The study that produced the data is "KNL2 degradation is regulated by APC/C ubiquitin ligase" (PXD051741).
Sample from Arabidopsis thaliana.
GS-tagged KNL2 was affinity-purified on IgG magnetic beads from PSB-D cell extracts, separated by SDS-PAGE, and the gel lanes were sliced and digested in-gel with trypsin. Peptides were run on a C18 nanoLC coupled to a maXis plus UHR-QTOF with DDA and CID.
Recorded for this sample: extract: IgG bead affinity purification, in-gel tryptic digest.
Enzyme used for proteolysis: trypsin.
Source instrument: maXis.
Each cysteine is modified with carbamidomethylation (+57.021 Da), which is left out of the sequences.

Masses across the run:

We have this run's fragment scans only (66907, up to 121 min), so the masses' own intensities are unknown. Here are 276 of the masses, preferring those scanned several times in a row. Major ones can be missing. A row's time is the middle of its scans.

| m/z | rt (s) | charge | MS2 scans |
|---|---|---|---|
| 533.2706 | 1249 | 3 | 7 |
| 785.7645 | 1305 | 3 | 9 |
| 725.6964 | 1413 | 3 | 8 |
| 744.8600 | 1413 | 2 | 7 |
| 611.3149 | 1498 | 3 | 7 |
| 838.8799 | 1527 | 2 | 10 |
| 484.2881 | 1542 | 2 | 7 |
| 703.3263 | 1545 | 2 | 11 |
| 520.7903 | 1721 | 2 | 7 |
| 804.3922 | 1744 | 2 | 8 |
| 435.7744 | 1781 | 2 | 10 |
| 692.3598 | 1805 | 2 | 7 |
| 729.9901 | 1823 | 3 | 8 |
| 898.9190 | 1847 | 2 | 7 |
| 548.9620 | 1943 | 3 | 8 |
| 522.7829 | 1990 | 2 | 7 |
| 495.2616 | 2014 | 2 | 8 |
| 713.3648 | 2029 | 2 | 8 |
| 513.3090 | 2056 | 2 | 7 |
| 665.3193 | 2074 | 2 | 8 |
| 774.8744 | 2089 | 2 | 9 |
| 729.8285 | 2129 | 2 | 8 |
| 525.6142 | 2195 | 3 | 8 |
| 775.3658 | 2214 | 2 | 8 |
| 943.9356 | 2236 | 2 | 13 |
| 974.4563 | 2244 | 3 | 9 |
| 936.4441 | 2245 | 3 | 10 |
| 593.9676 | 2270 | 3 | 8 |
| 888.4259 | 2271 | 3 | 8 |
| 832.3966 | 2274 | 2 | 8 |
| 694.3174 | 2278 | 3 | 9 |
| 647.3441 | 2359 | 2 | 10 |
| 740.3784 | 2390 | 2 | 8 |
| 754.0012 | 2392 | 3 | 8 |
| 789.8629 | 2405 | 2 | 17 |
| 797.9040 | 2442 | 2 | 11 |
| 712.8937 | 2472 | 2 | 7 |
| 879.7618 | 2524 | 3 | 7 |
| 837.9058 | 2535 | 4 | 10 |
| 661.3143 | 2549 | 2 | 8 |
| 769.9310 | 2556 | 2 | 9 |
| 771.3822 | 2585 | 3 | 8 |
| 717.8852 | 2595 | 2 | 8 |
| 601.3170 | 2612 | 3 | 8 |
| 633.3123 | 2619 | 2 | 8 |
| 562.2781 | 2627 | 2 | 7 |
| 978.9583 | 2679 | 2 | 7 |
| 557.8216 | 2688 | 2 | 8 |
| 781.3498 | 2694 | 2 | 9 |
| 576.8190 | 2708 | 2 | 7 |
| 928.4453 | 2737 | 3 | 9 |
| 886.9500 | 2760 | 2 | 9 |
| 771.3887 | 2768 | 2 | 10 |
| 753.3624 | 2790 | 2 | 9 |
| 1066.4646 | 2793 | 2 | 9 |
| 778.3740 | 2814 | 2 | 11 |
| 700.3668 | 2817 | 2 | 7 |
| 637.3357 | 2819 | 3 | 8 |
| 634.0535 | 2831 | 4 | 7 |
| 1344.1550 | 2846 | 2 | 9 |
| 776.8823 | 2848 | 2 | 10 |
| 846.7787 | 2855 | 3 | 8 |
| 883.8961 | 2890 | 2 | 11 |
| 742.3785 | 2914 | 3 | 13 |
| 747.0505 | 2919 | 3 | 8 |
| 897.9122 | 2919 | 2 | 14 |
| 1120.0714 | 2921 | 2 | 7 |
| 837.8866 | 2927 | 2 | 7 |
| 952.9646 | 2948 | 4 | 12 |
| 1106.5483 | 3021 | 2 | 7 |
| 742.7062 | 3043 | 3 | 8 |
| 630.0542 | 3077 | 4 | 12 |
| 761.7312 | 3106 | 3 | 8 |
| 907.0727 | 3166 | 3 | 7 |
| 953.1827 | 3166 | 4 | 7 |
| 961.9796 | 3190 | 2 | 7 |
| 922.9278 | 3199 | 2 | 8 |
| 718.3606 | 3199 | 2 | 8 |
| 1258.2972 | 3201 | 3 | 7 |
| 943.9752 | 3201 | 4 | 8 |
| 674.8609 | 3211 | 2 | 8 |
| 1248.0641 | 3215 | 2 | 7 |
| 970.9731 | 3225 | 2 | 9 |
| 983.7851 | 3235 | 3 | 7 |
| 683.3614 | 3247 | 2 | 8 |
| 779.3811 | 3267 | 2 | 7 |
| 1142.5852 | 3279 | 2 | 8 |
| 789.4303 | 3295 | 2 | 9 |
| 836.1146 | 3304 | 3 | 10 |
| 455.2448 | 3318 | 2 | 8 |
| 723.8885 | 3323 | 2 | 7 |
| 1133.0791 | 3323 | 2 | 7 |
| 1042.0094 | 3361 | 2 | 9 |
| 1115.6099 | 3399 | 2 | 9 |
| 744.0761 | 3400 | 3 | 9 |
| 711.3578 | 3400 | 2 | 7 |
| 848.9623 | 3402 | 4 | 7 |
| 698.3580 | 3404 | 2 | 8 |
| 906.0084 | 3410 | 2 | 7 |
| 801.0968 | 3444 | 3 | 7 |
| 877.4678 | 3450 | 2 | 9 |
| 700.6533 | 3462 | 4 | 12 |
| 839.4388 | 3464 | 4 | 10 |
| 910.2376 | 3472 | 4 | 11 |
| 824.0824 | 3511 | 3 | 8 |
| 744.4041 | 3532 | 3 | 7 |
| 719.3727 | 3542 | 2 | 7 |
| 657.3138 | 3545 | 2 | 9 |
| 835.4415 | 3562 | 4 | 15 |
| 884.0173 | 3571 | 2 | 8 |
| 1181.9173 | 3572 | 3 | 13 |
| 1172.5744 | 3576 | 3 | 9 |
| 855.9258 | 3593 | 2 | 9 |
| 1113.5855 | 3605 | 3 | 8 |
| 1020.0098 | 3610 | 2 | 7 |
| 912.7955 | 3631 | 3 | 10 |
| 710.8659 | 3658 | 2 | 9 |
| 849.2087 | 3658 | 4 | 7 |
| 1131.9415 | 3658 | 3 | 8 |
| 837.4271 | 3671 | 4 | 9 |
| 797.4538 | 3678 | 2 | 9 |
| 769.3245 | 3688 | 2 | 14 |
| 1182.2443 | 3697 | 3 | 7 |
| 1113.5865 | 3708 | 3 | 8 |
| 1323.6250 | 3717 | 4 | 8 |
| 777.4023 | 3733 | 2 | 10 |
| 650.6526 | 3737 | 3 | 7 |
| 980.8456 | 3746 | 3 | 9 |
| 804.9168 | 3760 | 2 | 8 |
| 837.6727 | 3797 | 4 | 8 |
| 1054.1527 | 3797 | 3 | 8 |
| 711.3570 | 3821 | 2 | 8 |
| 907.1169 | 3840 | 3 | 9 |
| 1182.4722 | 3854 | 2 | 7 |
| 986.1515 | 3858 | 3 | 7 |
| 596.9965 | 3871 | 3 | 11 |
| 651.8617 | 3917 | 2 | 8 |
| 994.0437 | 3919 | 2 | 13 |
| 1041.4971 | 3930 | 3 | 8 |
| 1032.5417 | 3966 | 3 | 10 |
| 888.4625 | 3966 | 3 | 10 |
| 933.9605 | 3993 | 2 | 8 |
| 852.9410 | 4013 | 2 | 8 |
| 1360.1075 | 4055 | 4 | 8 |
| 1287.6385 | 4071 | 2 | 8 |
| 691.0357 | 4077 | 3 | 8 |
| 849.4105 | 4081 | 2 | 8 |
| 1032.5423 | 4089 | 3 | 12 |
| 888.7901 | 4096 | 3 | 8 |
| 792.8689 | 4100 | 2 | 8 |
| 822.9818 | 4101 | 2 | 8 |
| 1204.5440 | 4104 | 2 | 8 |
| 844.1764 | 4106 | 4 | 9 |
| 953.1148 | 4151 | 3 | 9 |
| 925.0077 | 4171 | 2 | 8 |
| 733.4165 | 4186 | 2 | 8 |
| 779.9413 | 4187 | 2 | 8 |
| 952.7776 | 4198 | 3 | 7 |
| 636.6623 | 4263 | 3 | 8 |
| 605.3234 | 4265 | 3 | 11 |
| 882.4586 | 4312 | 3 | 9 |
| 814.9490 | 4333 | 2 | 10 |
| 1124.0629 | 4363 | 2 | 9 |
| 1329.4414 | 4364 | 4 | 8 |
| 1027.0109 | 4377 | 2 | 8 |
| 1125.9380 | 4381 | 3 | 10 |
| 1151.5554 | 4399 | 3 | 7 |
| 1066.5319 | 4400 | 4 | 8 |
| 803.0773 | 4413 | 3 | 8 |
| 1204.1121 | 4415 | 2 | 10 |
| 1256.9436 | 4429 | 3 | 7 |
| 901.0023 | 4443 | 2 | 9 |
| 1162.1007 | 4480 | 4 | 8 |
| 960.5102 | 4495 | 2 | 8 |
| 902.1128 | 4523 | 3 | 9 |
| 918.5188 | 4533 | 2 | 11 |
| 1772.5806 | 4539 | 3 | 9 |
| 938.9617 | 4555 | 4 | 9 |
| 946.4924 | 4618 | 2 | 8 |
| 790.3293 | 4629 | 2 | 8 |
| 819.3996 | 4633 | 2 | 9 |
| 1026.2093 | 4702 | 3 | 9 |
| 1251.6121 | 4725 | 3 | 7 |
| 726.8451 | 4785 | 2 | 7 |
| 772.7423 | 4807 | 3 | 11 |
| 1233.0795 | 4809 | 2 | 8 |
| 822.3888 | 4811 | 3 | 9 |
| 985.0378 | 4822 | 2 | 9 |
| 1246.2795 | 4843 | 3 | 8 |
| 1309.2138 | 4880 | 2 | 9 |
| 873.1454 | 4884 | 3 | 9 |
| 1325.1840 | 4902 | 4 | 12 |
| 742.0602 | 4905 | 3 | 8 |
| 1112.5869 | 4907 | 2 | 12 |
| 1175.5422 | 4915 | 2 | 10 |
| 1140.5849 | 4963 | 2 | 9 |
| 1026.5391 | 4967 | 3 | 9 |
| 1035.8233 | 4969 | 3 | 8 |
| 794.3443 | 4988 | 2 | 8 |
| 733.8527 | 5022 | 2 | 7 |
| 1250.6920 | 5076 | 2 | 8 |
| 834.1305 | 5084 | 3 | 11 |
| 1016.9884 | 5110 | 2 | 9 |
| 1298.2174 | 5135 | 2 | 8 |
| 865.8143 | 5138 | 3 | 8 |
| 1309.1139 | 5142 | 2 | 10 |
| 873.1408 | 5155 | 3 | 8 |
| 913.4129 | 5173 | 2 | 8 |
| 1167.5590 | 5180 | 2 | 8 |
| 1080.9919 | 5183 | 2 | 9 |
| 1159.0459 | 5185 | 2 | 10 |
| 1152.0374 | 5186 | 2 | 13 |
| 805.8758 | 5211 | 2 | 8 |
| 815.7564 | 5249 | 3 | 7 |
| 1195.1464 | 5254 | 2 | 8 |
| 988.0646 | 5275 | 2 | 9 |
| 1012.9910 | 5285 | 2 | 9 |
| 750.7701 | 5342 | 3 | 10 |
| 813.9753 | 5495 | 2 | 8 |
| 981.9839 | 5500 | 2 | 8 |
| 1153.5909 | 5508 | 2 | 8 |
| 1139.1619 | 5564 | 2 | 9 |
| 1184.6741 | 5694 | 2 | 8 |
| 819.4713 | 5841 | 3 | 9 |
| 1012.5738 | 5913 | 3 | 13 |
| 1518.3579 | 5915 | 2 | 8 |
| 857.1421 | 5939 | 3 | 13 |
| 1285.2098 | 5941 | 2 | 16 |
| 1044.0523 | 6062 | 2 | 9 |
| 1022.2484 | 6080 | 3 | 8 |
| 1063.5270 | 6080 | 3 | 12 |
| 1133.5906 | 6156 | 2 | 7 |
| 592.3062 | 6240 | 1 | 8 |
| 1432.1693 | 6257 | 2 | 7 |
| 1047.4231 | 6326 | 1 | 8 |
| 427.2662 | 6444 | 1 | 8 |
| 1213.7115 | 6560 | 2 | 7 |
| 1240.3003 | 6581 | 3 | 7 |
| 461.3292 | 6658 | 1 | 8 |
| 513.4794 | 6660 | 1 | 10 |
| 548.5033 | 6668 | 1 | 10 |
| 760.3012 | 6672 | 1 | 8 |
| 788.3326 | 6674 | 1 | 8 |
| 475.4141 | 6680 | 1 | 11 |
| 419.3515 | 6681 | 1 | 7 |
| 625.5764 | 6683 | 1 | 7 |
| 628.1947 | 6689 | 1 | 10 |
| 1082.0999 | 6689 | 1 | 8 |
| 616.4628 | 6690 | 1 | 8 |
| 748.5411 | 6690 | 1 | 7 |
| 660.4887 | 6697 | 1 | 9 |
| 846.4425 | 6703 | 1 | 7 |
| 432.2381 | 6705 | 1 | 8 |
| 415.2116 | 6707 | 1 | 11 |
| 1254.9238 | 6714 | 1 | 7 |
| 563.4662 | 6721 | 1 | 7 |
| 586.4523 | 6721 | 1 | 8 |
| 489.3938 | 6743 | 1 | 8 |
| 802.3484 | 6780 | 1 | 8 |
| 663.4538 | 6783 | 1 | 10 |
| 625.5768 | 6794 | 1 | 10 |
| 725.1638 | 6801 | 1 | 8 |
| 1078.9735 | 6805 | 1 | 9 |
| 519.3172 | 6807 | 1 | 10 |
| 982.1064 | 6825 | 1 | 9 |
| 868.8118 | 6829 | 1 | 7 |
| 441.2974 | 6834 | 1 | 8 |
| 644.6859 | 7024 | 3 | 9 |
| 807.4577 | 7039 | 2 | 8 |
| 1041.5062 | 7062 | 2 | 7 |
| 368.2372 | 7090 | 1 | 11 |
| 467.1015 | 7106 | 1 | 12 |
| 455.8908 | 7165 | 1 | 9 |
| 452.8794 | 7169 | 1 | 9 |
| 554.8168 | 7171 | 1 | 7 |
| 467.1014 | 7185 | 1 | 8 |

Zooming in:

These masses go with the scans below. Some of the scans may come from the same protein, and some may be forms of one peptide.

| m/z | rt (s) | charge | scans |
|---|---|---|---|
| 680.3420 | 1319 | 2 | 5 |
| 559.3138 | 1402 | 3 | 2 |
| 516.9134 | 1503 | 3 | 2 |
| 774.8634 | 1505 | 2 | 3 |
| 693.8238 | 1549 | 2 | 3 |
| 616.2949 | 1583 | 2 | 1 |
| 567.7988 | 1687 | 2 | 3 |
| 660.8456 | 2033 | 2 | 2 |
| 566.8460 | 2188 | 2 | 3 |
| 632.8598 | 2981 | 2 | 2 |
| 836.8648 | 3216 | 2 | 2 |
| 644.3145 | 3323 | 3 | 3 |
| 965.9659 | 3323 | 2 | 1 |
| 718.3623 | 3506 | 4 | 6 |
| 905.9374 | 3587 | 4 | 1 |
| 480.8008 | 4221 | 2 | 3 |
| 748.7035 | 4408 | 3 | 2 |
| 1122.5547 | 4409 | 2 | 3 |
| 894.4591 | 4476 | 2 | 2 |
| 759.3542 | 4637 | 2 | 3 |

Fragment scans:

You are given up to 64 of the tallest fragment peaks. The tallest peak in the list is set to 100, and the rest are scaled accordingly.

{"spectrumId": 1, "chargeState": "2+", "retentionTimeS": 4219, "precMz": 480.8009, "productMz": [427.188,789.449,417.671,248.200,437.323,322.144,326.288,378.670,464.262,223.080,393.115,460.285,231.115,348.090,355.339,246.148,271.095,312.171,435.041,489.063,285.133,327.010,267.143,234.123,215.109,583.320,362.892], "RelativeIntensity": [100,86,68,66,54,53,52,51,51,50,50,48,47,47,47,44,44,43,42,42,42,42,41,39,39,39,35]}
Top candidate: no reliable match

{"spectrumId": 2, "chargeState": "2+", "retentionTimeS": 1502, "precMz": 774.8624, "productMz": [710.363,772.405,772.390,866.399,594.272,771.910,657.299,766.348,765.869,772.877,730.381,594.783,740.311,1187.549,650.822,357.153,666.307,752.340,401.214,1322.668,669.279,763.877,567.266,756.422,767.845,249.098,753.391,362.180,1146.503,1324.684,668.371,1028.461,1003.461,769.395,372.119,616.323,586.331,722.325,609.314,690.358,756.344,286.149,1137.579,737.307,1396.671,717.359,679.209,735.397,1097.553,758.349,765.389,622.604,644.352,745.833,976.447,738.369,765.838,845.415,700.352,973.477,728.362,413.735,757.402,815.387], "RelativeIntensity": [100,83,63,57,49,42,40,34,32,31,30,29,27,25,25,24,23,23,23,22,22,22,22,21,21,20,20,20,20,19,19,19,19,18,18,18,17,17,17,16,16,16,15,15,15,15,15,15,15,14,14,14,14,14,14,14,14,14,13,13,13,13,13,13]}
Top candidate: [Gln->pyro-Glu]-QHLPSHGSSSFPER, fairly confident, 90%
From: hypothetical protein (AT9943_LOCUS14297, A0A7G2EW36)
Annotated peaks: y8 at 866.399 | y11++ at 594.272 | p-NH3++ at 766.348 | p-H2O++ at 765.869 | y11 at 1187.549 | y12++ at 650.822 | b6-NH3 at 666.307 | y3 at 401.214 | b2 at 249.098 | b3 at 362.180 | y9 at 1003.461 | b7-H2O at 722.325 | y2-H2O at 286.149

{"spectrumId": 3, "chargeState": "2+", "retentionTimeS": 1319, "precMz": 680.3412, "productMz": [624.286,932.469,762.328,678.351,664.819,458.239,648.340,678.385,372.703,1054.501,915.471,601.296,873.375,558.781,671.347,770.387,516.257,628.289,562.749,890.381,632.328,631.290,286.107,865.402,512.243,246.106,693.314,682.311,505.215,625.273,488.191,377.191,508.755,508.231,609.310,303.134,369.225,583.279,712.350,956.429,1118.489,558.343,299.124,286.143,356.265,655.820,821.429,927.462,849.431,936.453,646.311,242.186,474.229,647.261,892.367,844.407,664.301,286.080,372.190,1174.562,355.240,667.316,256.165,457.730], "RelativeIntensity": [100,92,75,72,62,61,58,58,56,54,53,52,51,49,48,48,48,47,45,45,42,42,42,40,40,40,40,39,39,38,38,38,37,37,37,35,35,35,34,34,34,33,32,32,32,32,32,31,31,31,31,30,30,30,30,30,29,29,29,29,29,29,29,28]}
Top candidate: KIVEQMDM[Oxidation]PPR, confident, 99%
From: DEAD-box ATP-dependent RNA helicase 11 (RH11, Q8LA13) (or a close relative)
Annotated peaks: y6 at 762.328 | p-CH4SO++ at 648.340 | y9-CH4SO at 1054.501 | y7-NH3 at 873.375 | p-H2O++ at 671.347 | y4 at 516.257 | y7 at 890.381 | y5 at 631.290 | y3 at 369.225 | y9 at 1118.489 | b8-CH4SO at 927.462 | b2 at 242.186 | b7 at 844.407

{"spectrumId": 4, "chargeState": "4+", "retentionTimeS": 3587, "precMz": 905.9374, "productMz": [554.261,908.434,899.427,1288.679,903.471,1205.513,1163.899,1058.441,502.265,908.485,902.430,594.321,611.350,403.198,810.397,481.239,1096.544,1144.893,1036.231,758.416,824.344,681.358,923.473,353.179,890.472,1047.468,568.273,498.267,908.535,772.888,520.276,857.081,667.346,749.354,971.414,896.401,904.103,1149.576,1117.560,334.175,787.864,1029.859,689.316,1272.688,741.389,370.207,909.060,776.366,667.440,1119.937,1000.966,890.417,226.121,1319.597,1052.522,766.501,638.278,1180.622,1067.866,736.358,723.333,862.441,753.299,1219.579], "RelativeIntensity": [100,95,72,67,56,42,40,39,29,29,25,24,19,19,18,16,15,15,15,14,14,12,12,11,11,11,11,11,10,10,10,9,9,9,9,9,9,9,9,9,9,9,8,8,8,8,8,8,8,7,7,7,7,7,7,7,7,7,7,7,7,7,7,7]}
Top candidate: MGGSSDIQVSHQFERPPFPQTLEELELEYTR, fairly confident, 90%
From: hypothetical protein (AT9943_LOCUS14297, A0A7G2EW36)
Annotated peaks: y30+++ at 1163.899 | y6 at 810.397 | y29+++ at 1144.893 | y5 at 681.358 | y4 at 568.273 | b23+++ at 857.081 | b21+++ at 776.366 | b18++ at 1000.966 | y8 at 1052.522 | y26+++ at 1067.866

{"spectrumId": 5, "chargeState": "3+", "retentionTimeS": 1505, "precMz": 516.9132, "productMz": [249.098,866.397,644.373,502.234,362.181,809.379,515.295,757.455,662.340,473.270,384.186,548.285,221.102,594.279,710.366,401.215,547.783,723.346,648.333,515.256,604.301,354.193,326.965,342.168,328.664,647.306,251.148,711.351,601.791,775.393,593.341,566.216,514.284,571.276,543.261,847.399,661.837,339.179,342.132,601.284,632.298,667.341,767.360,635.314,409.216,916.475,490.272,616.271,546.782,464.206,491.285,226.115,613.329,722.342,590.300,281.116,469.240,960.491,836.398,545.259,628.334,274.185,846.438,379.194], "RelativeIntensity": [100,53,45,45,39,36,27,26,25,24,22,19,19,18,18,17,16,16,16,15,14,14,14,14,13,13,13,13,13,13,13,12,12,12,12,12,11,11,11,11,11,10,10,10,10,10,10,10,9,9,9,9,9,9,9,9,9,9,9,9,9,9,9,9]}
Same neutral mass as scan 2, in a different charge state and at about the same time. Recurring here: that scan's b2, b3, y3, y8 and y11++.
Top candidate: [Gln->pyro-Glu]-QHLPSHGSSSFPER, confident, 99%
From: hypothetical protein (AT9943_LOCUS14297, A0A7G2EW36)
Annotated peaks: b2 at 249.098 | y8 at 866.397 | y9++ at 502.234 | b3 at 362.181 | y7 at 809.379 | y3-NH3 at 384.186 | y4 at 548.285 | a2 at 221.102 | y11++ at 594.279 | y3 at 401.215 | b6++ at 342.168 | y5 at 635.314 | y6 at 722.342

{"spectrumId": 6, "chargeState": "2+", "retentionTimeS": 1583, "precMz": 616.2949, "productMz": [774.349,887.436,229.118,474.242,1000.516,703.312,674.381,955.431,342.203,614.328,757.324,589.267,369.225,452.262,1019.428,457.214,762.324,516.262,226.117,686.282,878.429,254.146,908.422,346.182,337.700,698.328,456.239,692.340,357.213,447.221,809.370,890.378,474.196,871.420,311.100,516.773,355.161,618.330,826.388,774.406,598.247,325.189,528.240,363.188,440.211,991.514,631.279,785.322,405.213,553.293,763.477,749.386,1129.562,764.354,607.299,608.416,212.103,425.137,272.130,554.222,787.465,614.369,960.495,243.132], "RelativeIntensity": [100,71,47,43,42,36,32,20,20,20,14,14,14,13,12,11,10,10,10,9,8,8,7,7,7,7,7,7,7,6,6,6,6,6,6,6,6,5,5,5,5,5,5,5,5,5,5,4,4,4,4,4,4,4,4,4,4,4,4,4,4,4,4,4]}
Against scan 3, this peptide measures about 128.09 Da lighter. Shared peaks include that scan's y3, y4, y5, y6 and y7.
Top candidate: IVEQMDM[Oxidation]PPR, fairly confident, 90%
From: DEAD-box ATP-dependent RNA helicase 11 (RH11, Q8LA13) (or a close relative)
Annotated peaks: y8-CH4SO at 955.431 | b3 at 342.203 | y3 at 369.225 | y4-CH4SO at 452.262 | y8 at 1019.428 | y6 at 762.324 | y4 at 516.262 | b6-H2O at 698.328 | y7 at 890.378 | y7-CH4SO at 826.388 | y5 at 631.279 | p-H2O++ at 607.299
Looks chimeric with: VEIIANDQGNR (2+), giving b2 at 229.118 | y3 at 346.182 | y4 at 474.242 | y5 at 589.267 | y6 at 703.312 | y7 at 774.349 | y8 at 887.436 | y9 at 1000.516 | y10 at 1129.562

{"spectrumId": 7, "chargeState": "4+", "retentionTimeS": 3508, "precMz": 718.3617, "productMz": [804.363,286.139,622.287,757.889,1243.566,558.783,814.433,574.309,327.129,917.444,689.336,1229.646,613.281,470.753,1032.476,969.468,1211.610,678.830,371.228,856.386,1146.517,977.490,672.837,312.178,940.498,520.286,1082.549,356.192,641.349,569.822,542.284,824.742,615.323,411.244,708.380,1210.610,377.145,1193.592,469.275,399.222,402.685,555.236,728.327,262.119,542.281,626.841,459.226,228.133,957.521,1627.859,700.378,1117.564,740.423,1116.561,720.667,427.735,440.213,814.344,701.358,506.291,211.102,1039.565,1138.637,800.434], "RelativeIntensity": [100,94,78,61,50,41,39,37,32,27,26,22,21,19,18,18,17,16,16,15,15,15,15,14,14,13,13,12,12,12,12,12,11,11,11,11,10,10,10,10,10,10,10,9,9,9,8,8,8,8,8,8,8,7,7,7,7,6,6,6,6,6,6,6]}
Top candidate: GLDIPHVAHVVNFDLPNDIDDYVHR, confident, 99%
From: DEAD-box ATP-dependent RNA helicase 11 (RH11, Q8LA13) (or a close relative)
Annotated peaks: y6 at 804.363 | b3 at 286.139 | y10++ at 622.287 | b14++ at 757.889 | y10 at 1243.566 | b15++ at 814.433 | y4 at 574.309 | PND internal at 327.129 | y7 at 917.444 | y5 at 689.336 | y10-H2O++ at 613.281 | b9++ at 470.753 | y8 at 1032.476 | y11++ at 678.830 | a4 at 371.228 | y9 at 1146.517 | b18++ at 977.490 | y2 at 312.178 | b9 at 940.498 | b10++ at 520.286 | b20-H2O++ at 1082.549 | PHVAHV internal at 641.349 | b11++ at 569.822 | y21+++ at 824.742 | b6-H2O at 615.323 | y3 at 411.244 | NFD internal at 377.145 | b4 at 399.222 | y6++ at 402.685 | PNDID internal at 555.236 | NF internal at 262.119 | PHVAH internal at 542.281 | b12++ at 626.841 | y7++ at 459.226 | b15 at 1627.859 | b13++ at 700.378 | DLPN internal at 440.213 | b10 at 1039.565 | b11 at 1138.637

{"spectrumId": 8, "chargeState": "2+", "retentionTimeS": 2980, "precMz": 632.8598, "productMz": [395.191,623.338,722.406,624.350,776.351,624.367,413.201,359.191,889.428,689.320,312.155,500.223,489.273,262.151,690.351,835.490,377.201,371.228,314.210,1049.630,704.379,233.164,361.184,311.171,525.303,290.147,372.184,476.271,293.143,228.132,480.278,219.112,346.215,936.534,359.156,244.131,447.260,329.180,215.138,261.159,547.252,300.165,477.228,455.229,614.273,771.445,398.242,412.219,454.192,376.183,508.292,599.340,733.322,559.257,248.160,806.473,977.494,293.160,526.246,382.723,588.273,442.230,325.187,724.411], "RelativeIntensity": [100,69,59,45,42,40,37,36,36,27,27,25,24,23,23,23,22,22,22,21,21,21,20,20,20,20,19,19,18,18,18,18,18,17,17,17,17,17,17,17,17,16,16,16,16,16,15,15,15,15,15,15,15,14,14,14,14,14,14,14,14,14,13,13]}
Top candidate: QSLTLVFVETK, confident, 99%
From: DEAD-box ATP-dependent RNA helicase 11 (RH11, Q8LA13)
Annotated peaks: y5 at 623.338 | y6 at 722.406 | p-NH3++ at 624.350 | b6-H2O at 624.367 | b4-NH3 at 413.201 | y3-H2O at 359.191 | b3-NH3 at 312.155 | y7 at 835.490 | y3 at 377.201 | y9 at 1049.630 | b3-H2O at 311.171 | b5-H2O at 525.303 | y4 at 476.271 | y8 at 936.534 | b3 at 329.180 | b7-H2O at 771.445 | b4-H2O at 412.219 | FVE internal at 376.183 | y2 at 248.160

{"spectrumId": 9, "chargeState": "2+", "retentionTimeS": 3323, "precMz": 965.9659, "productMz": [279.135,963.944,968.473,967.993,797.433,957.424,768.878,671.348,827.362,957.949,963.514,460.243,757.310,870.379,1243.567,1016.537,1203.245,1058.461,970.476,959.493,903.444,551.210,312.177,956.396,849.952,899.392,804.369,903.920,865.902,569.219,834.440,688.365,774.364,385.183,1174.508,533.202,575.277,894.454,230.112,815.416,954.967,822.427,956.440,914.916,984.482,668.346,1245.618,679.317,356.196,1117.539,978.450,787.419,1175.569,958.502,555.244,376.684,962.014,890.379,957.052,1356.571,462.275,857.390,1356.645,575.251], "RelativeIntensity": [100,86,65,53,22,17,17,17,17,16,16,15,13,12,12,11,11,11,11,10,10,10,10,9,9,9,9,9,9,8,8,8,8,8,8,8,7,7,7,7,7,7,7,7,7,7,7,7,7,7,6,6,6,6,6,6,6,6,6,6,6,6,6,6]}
Top candidate: VVNFDLPNDIDDYVHR, doubtful, 30%
From: DEAD-box ATP-dependent RNA helicase 11 (RH11, Q8LA13) (or a close relative), if the peptide is right
Annotated peaks: b6-NH3 at 671.348 | y10 at 1243.567 | y2 at 312.177 | y6 at 804.369 | b6 at 688.365 | b5 at 575.277 | y11 at 1356.645

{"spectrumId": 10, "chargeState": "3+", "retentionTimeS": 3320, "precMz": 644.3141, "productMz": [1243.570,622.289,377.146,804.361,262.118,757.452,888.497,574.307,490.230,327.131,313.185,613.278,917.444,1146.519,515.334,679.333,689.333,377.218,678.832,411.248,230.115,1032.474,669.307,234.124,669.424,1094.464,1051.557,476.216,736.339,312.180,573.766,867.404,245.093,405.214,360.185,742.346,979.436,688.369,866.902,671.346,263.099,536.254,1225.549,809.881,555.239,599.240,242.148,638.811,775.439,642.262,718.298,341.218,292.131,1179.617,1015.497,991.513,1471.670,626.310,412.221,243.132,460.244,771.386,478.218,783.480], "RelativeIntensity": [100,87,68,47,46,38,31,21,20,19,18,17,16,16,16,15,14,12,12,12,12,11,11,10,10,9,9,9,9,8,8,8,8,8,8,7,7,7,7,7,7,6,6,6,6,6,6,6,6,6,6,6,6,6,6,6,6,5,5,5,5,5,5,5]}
Against scan 7, the neutral mass is about 939.50 Da lighter. Shared peaks include scan 7's y5, y6, y7, y8, y9, y10, y10++ and y11++. Shifted by that mass: that scan's b15 to 688.369 (b6 here).
Top candidate: VVNFDLPNDIDDYVHR, confident, 99%
From: DEAD-box ATP-dependent RNA helicase 11 (RH11, Q8LA13) (or a close relative)
Annotated peaks: y10 at 1243.570 | y10++ at 622.289 | NFD internal at 377.146 | y6 at 804.361 | NF internal at 262.118 | y4 at 574.307 | NFDL internal at 490.230 | PND internal at 327.131 | b3 at 313.185 | y10-H2O++ at 613.278 | y7 at 917.444 | y9 at 1146.519 | y11++ M+1 at 679.333 | y5 at 689.333 | y11++ at 678.832 | y3 at 411.248 | y8 at 1032.474 | NF-CO internal at 234.124 | VNFD internal at 476.216 | y12++ at 736.339 | y2 at 312.180 | y9++ at 573.766 | y14++ M+1 at 867.404 | b6 at 688.369 | y14++ at 866.902 | b6-NH3 at 671.346 | b11-NH3 at 1225.549 | y13++ at 809.881 | PNDID internal at 555.239 | y12 at 1471.670

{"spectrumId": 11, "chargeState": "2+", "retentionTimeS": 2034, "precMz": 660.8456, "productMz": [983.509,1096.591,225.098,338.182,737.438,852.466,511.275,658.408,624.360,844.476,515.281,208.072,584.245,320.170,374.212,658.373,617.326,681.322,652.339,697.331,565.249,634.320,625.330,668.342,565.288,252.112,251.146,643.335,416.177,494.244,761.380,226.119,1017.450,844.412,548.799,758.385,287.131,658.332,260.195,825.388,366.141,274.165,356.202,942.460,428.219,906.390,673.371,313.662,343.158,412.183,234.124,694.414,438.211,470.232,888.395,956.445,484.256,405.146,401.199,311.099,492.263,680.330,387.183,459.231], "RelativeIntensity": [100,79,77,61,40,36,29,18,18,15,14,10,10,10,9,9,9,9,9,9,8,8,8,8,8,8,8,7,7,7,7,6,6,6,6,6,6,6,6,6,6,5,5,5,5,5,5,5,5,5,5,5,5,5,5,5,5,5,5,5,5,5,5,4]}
Top candidate: SHLMDLLHAQR, confident, 99%
From: DEAD-box ATP-dependent RNA helicase 11 (RH11, Q8LA13) (or a close relative)
Annotated peaks: y8 at 983.509 | y9 at 1096.591 | b2 at 225.098 | b3 at 338.182 | y6 at 737.438 | y7 at 852.466 | y4 at 511.275 | y5 at 624.360 | b5 at 584.245 | b3-H2O at 320.170 | y3 at 374.212 | y10++ at 617.326 | p-NH3++ at 652.339 | b6 at 697.331 | y4-NH3 at 494.244 | y9++ at 548.799 | y3-H2O at 356.202 | y8++ at 492.263

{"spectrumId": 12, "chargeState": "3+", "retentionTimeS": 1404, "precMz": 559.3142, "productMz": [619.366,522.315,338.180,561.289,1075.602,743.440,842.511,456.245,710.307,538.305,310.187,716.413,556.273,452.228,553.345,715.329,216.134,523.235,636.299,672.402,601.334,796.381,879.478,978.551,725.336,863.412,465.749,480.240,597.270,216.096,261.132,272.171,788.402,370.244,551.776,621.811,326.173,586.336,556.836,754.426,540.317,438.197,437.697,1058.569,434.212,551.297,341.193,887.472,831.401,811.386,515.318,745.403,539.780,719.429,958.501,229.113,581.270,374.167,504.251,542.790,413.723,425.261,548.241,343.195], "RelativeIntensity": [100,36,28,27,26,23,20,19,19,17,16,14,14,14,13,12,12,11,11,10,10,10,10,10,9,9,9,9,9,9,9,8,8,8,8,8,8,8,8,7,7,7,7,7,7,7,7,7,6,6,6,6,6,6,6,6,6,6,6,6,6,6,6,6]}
Top candidate: AVSQSKPPYVPPHLR, fairly confident, 90%
From: DEAD-box ATP-dependent RNA helicase 11 (RH11, Q8LA13)
Annotated peaks: y5 at 619.366 | y4 at 522.315 | y9 at 1075.602 | y9++ at 538.305 | y5++ at 310.187 | b6 at 601.334 | y8 at 978.551 | y9-NH3 at 1058.569 | b9 at 958.501 | y3 at 425.261

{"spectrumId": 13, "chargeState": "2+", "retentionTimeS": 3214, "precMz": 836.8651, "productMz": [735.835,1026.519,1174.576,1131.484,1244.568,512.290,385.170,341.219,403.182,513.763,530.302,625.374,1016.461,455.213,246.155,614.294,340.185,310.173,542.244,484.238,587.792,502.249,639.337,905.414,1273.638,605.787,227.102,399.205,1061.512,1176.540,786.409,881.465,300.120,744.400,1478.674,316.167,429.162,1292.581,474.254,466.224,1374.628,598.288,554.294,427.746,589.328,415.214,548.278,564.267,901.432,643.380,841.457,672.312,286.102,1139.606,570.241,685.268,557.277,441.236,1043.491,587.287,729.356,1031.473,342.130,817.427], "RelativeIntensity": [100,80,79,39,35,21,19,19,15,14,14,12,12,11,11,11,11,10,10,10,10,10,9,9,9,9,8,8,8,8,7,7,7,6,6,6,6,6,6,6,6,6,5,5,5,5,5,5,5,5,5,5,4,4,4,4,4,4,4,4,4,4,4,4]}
Top candidate: SDPELDDDFSEIYK, confident, 99%
From: hypothetical protein (AT9943_LOCUS14297, A0A7G2EW36)
Annotated peaks: y12++ at 735.835 | y9 at 1131.484 | y10 at 1244.568 | y8 at 1016.461 | DPEL internal at 455.213 | PEL internal at 340.185 | y2 at 310.173 | b5 at 542.244 | y5 at 639.337 | y6 at 786.409 | b3 at 300.120 | b4 at 429.162 | y7 at 901.432 | PELDD internal at 570.241 | PELDDD internal at 685.268 | DPE internal at 342.130

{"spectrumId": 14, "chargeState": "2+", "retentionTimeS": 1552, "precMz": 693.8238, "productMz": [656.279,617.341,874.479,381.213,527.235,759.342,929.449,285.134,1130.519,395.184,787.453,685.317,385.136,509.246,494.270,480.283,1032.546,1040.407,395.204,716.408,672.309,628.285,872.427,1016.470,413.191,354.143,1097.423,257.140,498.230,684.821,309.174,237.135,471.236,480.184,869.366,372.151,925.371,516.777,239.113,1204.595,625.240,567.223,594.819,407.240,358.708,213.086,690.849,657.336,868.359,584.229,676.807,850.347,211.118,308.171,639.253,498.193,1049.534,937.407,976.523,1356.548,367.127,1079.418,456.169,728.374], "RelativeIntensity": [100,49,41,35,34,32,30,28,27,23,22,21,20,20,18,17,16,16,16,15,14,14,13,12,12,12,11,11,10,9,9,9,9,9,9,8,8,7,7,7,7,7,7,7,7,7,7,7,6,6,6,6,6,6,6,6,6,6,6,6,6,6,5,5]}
Top candidate: QQNSGLSYGNYR, confident, 99%
From: hypothetical protein (AT9943_LOCUS14297, A0A7G2EW36)
Annotated peaks: y6 at 759.342 | y8 at 929.449 | y10 at 1130.519 | y4 at 509.246 | y5 at 672.309 | y7 at 872.427 | y9 at 1016.470 | b3-NH3 at 354.143 | p-H2O++ at 684.821 | b2-H2O at 239.113 | b5-NH3 at 498.193

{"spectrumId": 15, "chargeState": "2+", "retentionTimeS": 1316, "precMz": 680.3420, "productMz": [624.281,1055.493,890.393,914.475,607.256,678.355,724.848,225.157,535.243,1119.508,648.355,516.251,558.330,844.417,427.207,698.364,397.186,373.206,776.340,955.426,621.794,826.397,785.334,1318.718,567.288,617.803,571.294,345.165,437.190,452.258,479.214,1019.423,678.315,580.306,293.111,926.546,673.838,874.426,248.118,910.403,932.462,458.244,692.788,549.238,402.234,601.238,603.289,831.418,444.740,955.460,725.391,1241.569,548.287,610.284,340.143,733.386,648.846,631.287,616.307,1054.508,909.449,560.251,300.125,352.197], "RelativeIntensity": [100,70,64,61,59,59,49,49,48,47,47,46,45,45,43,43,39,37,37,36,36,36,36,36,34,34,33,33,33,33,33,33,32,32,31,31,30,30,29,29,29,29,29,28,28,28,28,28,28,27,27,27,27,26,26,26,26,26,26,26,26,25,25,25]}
The same precursor as scan 3 and at about the same time. The peaks in common include that scan's b7, y4, y5 and y7.
Top candidate: KIVEQMDM[Oxidation]PPR, fairly confident, 90%
From: DEAD-box ATP-dependent RNA helicase 11 (RH11, Q8LA13) (or a close relative)
Annotated peaks: y7 at 890.393 | b2-NH3 at 225.157 | y4 at 516.251 | b7 at 844.417 | y8-CH4SO at 955.426 | b7-H2O at 826.397 | y5-CH4SO at 567.288 | y7-NH3++ at 437.190 | y4-CH4SO at 452.258 | y8 at 1019.423 | y5 at 631.287 | y3-NH3 at 352.197

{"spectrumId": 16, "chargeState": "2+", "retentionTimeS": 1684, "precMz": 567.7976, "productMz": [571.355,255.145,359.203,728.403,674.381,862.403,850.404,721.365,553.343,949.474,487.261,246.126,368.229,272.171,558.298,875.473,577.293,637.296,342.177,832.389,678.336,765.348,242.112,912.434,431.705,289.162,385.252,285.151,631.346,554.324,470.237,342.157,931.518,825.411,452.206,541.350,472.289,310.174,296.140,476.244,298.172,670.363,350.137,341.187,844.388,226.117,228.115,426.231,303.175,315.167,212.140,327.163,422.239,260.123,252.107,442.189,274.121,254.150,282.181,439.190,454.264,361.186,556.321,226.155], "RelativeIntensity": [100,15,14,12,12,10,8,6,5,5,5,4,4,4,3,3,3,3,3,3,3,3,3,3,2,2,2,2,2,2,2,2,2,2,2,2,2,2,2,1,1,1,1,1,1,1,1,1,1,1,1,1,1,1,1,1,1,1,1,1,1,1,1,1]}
Top candidate: SATFPSQIQR, tentative, 55%; else AIVEYAPSQR isolated at M+1, doubtful, 15%
From: DEAD-box ATP-dependent RNA helicase 11 (RH11, Q8LA13), if the peptide is right
Annotated peaks (first sequence): y6 at 728.403 | y7 at 875.473 | b3-H2O at 242.112 | y5 at 631.346 | y2 at 303.175 | b3 at 260.123

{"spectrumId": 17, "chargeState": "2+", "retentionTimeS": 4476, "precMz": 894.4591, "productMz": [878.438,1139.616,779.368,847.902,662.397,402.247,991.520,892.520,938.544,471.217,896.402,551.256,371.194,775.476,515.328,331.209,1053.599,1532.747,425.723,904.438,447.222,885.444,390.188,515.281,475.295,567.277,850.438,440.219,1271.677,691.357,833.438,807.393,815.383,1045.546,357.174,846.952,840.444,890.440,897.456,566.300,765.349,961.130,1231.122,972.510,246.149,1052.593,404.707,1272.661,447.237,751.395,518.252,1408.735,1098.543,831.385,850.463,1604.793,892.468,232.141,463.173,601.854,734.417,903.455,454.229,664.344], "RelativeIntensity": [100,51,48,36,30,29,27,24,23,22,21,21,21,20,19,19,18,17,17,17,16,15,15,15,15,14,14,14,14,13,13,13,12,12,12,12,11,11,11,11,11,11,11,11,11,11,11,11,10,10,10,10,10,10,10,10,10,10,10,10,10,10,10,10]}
Top candidate: LAADFMSNYIFLAVGR, confident, 99%
From: DEAD-box ATP-dependent RNA helicase 11 (RH11, Q8LA13)
Annotated peaks: y10 at 1139.616 | y6 at 662.397 | y4 at 402.247 | y8 at 938.544 | b4 at 371.194 | y7 at 775.476 | y5 at 515.328 | y3 at 331.209 | y13 at 1532.747 | p-H2O++ at 885.444 | y9 at 1052.593 | b5 at 518.252 | y2 at 232.141

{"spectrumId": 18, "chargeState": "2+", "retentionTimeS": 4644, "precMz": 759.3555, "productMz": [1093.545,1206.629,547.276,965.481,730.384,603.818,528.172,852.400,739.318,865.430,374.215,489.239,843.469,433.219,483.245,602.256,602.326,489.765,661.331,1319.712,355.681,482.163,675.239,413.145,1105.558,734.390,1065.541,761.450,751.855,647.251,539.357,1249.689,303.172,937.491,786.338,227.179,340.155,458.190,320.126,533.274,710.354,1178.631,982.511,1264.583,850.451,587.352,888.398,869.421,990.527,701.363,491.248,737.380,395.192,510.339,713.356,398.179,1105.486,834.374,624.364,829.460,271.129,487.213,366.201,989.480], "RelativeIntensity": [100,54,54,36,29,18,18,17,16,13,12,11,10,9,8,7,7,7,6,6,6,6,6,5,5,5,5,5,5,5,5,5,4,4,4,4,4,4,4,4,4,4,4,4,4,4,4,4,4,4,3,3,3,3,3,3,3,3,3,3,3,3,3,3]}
Top candidate: [Gln->pyro-Glu]-QWDDFLQLDAQR, confident, 99%
From: hypothetical protein (AT9943_LOCUS14297, A0A7G2EW36)
Annotated peaks: y6 at 730.384 | b4 at 528.172 | y3 at 374.215 | y4 at 489.239 | y7 at 843.469 | y5 at 602.326 | b5 at 675.239 | b3 at 413.145 | y9 at 1105.558 | y2 at 303.172 | y8 at 990.527 | y6-NH3 at 713.356

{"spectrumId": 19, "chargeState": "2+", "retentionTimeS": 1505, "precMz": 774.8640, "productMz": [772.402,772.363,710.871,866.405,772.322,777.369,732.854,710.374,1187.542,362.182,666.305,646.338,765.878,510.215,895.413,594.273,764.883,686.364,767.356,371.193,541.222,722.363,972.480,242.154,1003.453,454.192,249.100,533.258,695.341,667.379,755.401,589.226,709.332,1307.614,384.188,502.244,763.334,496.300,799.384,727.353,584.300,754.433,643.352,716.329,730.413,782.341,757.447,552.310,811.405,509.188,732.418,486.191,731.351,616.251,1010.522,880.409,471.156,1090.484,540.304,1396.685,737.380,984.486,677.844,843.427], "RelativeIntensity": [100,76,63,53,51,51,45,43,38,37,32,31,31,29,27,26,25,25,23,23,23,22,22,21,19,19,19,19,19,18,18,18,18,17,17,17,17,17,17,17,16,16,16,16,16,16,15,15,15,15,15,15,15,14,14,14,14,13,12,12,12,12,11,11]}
The same precursor as scan 2 and at about the same time. The peaks in common include that scan's b2, b3, y8, y9, y11 and y11++.
Top candidate: [Gln->pyro-Glu]-QHLPSHGSSSFPER, fairly confident, 90%
From: hypothetical protein (AT9943_LOCUS14297, A0A7G2EW36)
Annotated peaks: y8 at 866.405 | y11 at 1187.542 | b3 at 362.182 | b6-NH3 at 666.305 | y11++ at 594.273 | y9 at 1003.453 | b2 at 249.100 | y3-NH3 at 384.188 | y10 at 1090.484

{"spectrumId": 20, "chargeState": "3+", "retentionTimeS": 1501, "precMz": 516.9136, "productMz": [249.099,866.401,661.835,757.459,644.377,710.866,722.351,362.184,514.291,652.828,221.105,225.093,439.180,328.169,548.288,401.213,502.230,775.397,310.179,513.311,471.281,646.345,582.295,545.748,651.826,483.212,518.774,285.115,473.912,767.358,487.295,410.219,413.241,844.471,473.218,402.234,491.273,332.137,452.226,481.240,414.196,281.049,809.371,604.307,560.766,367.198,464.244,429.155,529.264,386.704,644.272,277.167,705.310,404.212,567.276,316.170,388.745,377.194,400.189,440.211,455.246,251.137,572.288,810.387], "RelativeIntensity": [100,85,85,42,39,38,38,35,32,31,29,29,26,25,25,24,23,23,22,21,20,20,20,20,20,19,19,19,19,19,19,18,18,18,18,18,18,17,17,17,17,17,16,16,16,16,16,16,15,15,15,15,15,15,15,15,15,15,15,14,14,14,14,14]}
Same precursor as scan 5 and at about the same time. The peaks in common include that scan's b2, b3, y3, y4, y6, y7, y8 and y9++.
Top candidate: [Gln->pyro-Glu]-QHLPSHGSSSFPER, confident, 99%
From: hypothetical protein (AT9943_LOCUS14297, A0A7G2EW36)
Annotated peaks: b2 at 249.099 | y8 at 866.401 | y6 at 722.351 | b3 at 362.184 | a2 at 221.105 | y4 at 548.288 | y3 at 401.213 | y9++ at 502.230 | y10++ at 545.748 | b8++ at 414.196 | y7 at 809.371 | y6-NH3 at 705.310

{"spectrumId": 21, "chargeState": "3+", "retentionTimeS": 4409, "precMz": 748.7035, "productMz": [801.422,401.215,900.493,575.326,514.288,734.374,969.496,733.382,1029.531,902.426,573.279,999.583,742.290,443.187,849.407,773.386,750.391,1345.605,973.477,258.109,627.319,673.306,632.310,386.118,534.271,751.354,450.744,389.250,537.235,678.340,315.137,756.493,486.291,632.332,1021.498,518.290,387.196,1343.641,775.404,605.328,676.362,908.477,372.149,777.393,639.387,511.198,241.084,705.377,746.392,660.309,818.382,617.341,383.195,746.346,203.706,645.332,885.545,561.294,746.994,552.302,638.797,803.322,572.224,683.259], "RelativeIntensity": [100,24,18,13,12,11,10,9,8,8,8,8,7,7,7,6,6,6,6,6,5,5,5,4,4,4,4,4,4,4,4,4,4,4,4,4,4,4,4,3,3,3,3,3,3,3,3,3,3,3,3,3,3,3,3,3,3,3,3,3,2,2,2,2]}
Top candidate: SLAELMQEANQEVPEWLTR, confident, 99%
From: DEAD-box ATP-dependent RNA helicase 11 (RH11, Q8LA13)
Annotated peaks: y6 at 801.422 | y6++ at 401.215 | y7 at 900.493 | y4 at 575.326 | b5 at 514.288 | y8 at 1029.531 | b8 at 902.426 | QEAN internal at 443.187 | b7 at 773.386 | b9 at 973.477 | QE internal at 258.109 | b6-H2O at 627.319 | y7++ at 450.744 | y3 at 389.250 | a5 at 486.291 | NQE internal at 372.149 | b4-H2O at 383.195 | b6 at 645.332

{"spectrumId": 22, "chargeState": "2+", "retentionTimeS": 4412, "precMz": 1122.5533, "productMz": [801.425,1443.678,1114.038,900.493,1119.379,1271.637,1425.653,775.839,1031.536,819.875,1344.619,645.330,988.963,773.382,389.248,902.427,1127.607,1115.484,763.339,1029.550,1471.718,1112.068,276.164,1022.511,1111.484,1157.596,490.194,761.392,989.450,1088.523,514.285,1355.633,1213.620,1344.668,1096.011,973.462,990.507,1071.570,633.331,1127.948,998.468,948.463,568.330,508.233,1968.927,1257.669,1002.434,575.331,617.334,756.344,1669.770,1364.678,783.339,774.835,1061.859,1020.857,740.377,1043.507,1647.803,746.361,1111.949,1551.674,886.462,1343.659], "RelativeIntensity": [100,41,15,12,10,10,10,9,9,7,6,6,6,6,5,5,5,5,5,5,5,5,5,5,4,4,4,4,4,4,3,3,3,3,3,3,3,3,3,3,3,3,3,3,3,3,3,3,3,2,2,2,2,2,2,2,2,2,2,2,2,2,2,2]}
Same neutral mass as scan 21, at another charge and at about the same time. Recurring here: scan 21's b7, b8, b9, y3, y4, y6, y7 and y8.
Top candidate: SLAELMQEANQEVPEWLTR, confident, 99%
From: DEAD-box ATP-dependent RNA helicase 11 (RH11, Q8LA13)
Annotated peaks: y6 at 801.425 | b13 at 1443.678 | p-NH3++ at 1114.038 | y7 at 900.493 | y10 at 1271.637 | b13-H2O at 1425.653 | b12 at 1344.619 | b6 at 645.330 | b7 at 773.382 | y3 at 389.248 | b8 at 902.427 | y8 at 1029.550 | y12 at 1471.718 | y2 at 276.164 | y17++ at 1022.511 | y9 at 1157.596 | b5 at 514.285 | b9 at 973.462 | b17 at 1968.927 | y4 at 575.331 | a6 at 617.334 | b15 at 1669.770

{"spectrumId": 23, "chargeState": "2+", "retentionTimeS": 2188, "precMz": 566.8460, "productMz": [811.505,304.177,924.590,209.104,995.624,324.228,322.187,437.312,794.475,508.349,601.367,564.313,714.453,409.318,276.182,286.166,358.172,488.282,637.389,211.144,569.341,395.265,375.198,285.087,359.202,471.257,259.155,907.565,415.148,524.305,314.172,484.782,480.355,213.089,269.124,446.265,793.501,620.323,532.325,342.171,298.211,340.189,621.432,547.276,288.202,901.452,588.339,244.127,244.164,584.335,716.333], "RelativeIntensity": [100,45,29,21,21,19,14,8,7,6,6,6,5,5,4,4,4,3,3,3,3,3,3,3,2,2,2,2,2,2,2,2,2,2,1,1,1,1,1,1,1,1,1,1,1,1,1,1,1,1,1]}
Top candidate: HAIPILLAER, confident, 99%
From: DEAD-box ATP-dependent RNA helicase 11 (RH11, Q8LA13)
Annotated peaks: y7 at 811.505 | b3-H2O at 304.177 | y8 at 924.590 | b2 at 209.104 | y9 at 995.624 | IPI internal at 324.228 | b3 at 322.187 | IPIL internal at 437.312 | y7-NH3 at 794.475 | PILLA internal at 508.349 | y5 at 601.367 | y6 at 714.453 | y3-NH3 at 358.172 | y4 at 488.282 | PILLAE internal at 637.389 | IP internal at 211.144 | AIPI internal at 395.265 | y3 at 375.198 | y4-NH3 at 471.257 | y8-NH3 at 907.565 | LAE internal at 314.172 | y7-H2O at 793.501 | b5 at 532.325 | LLA internal at 298.211 | y5-NH3 at 584.335

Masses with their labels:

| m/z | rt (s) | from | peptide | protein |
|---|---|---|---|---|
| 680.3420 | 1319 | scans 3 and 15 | KIVEQMDM[Oxidation]PPR | RH11 (or a close relative) |
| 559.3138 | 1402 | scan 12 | AVSQSKPPYVPPHLR | RH11 |
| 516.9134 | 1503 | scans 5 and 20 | [Gln->pyro-Glu]-QHLPSHGSSSFPER | hypothetical protein (A0A7G2EW36) |
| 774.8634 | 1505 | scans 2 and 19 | [Gln->pyro-Glu]-QHLPSHGSSSFPER | hypothetical protein (A0A7G2EW36) |
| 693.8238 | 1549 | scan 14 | QQNSGLSYGNYR | hypothetical protein (A0A7G2EW36) |
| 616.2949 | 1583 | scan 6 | IVEQMDM[Oxidation]PPR | RH11 (or a close relative) |
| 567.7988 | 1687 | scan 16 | SATFPSQIQR (uncertain) | RH11, if the peptide is right |
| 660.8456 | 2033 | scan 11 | SHLMDLLHAQR | RH11 (or a close relative) |
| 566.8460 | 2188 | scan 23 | HAIPILLAER | RH11 |
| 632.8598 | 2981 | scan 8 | QSLTLVFVETK | RH11 |
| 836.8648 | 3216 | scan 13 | SDPELDDDFSEIYK | hypothetical protein (A0A7G2EW36) |
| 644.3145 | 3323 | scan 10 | VVNFDLPNDIDDYVHR | RH11 (or a close relative) |
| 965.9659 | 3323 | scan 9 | VVNFDLPNDIDDYVHR (only a guess) | RH11 (or a close relative), if the peptide is right |
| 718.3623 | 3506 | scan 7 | GLDIPHVAHVVNFDLPNDIDDYVHR | RH11 (or a close relative) |
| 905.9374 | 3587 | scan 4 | MGGSSDIQVSHQFERPPFPQTLEELELEYTR | hypothetical protein (A0A7G2EW36) |
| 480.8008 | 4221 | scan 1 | unknown | - |
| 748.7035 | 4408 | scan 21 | SLAELMQEANQEVPEWLTR | RH11 |
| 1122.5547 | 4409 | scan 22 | SLAELMQEANQEVPEWLTR | RH11 |
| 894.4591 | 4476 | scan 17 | LAADFMSNYIFLAVGR | RH11 |
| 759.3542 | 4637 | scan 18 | [Gln->pyro-Glu]-QWDDFLQLDAQR | hypothetical protein (A0A7G2EW36) |

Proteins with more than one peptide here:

- Scans 2, 4, 5, 13, 14, 18, 19 and 20: 5 peptides of hypothetical protein (AT9943_LOCUS14297, A0A7G2EW36). These scans cover residues 6-19, 216-229, 309-339, 384-395 and 402-413 of its 479 residues.
- Scans 3, 6, 7, 8, 10, 11, 12, 15, 17, 21, 22 and 23: 10 peptides of DEAD-box ATP-dependent RNA helicase 11 (RH11, Q8LA13). These scans cover residues 14-28, 180-189, 326-336, 355-370, 392-402, 408-418, 471-495 and 522-540 of its 612 residues. 5 of the peptides could also come from a close relative. Scans 9 and 16 may belong here too.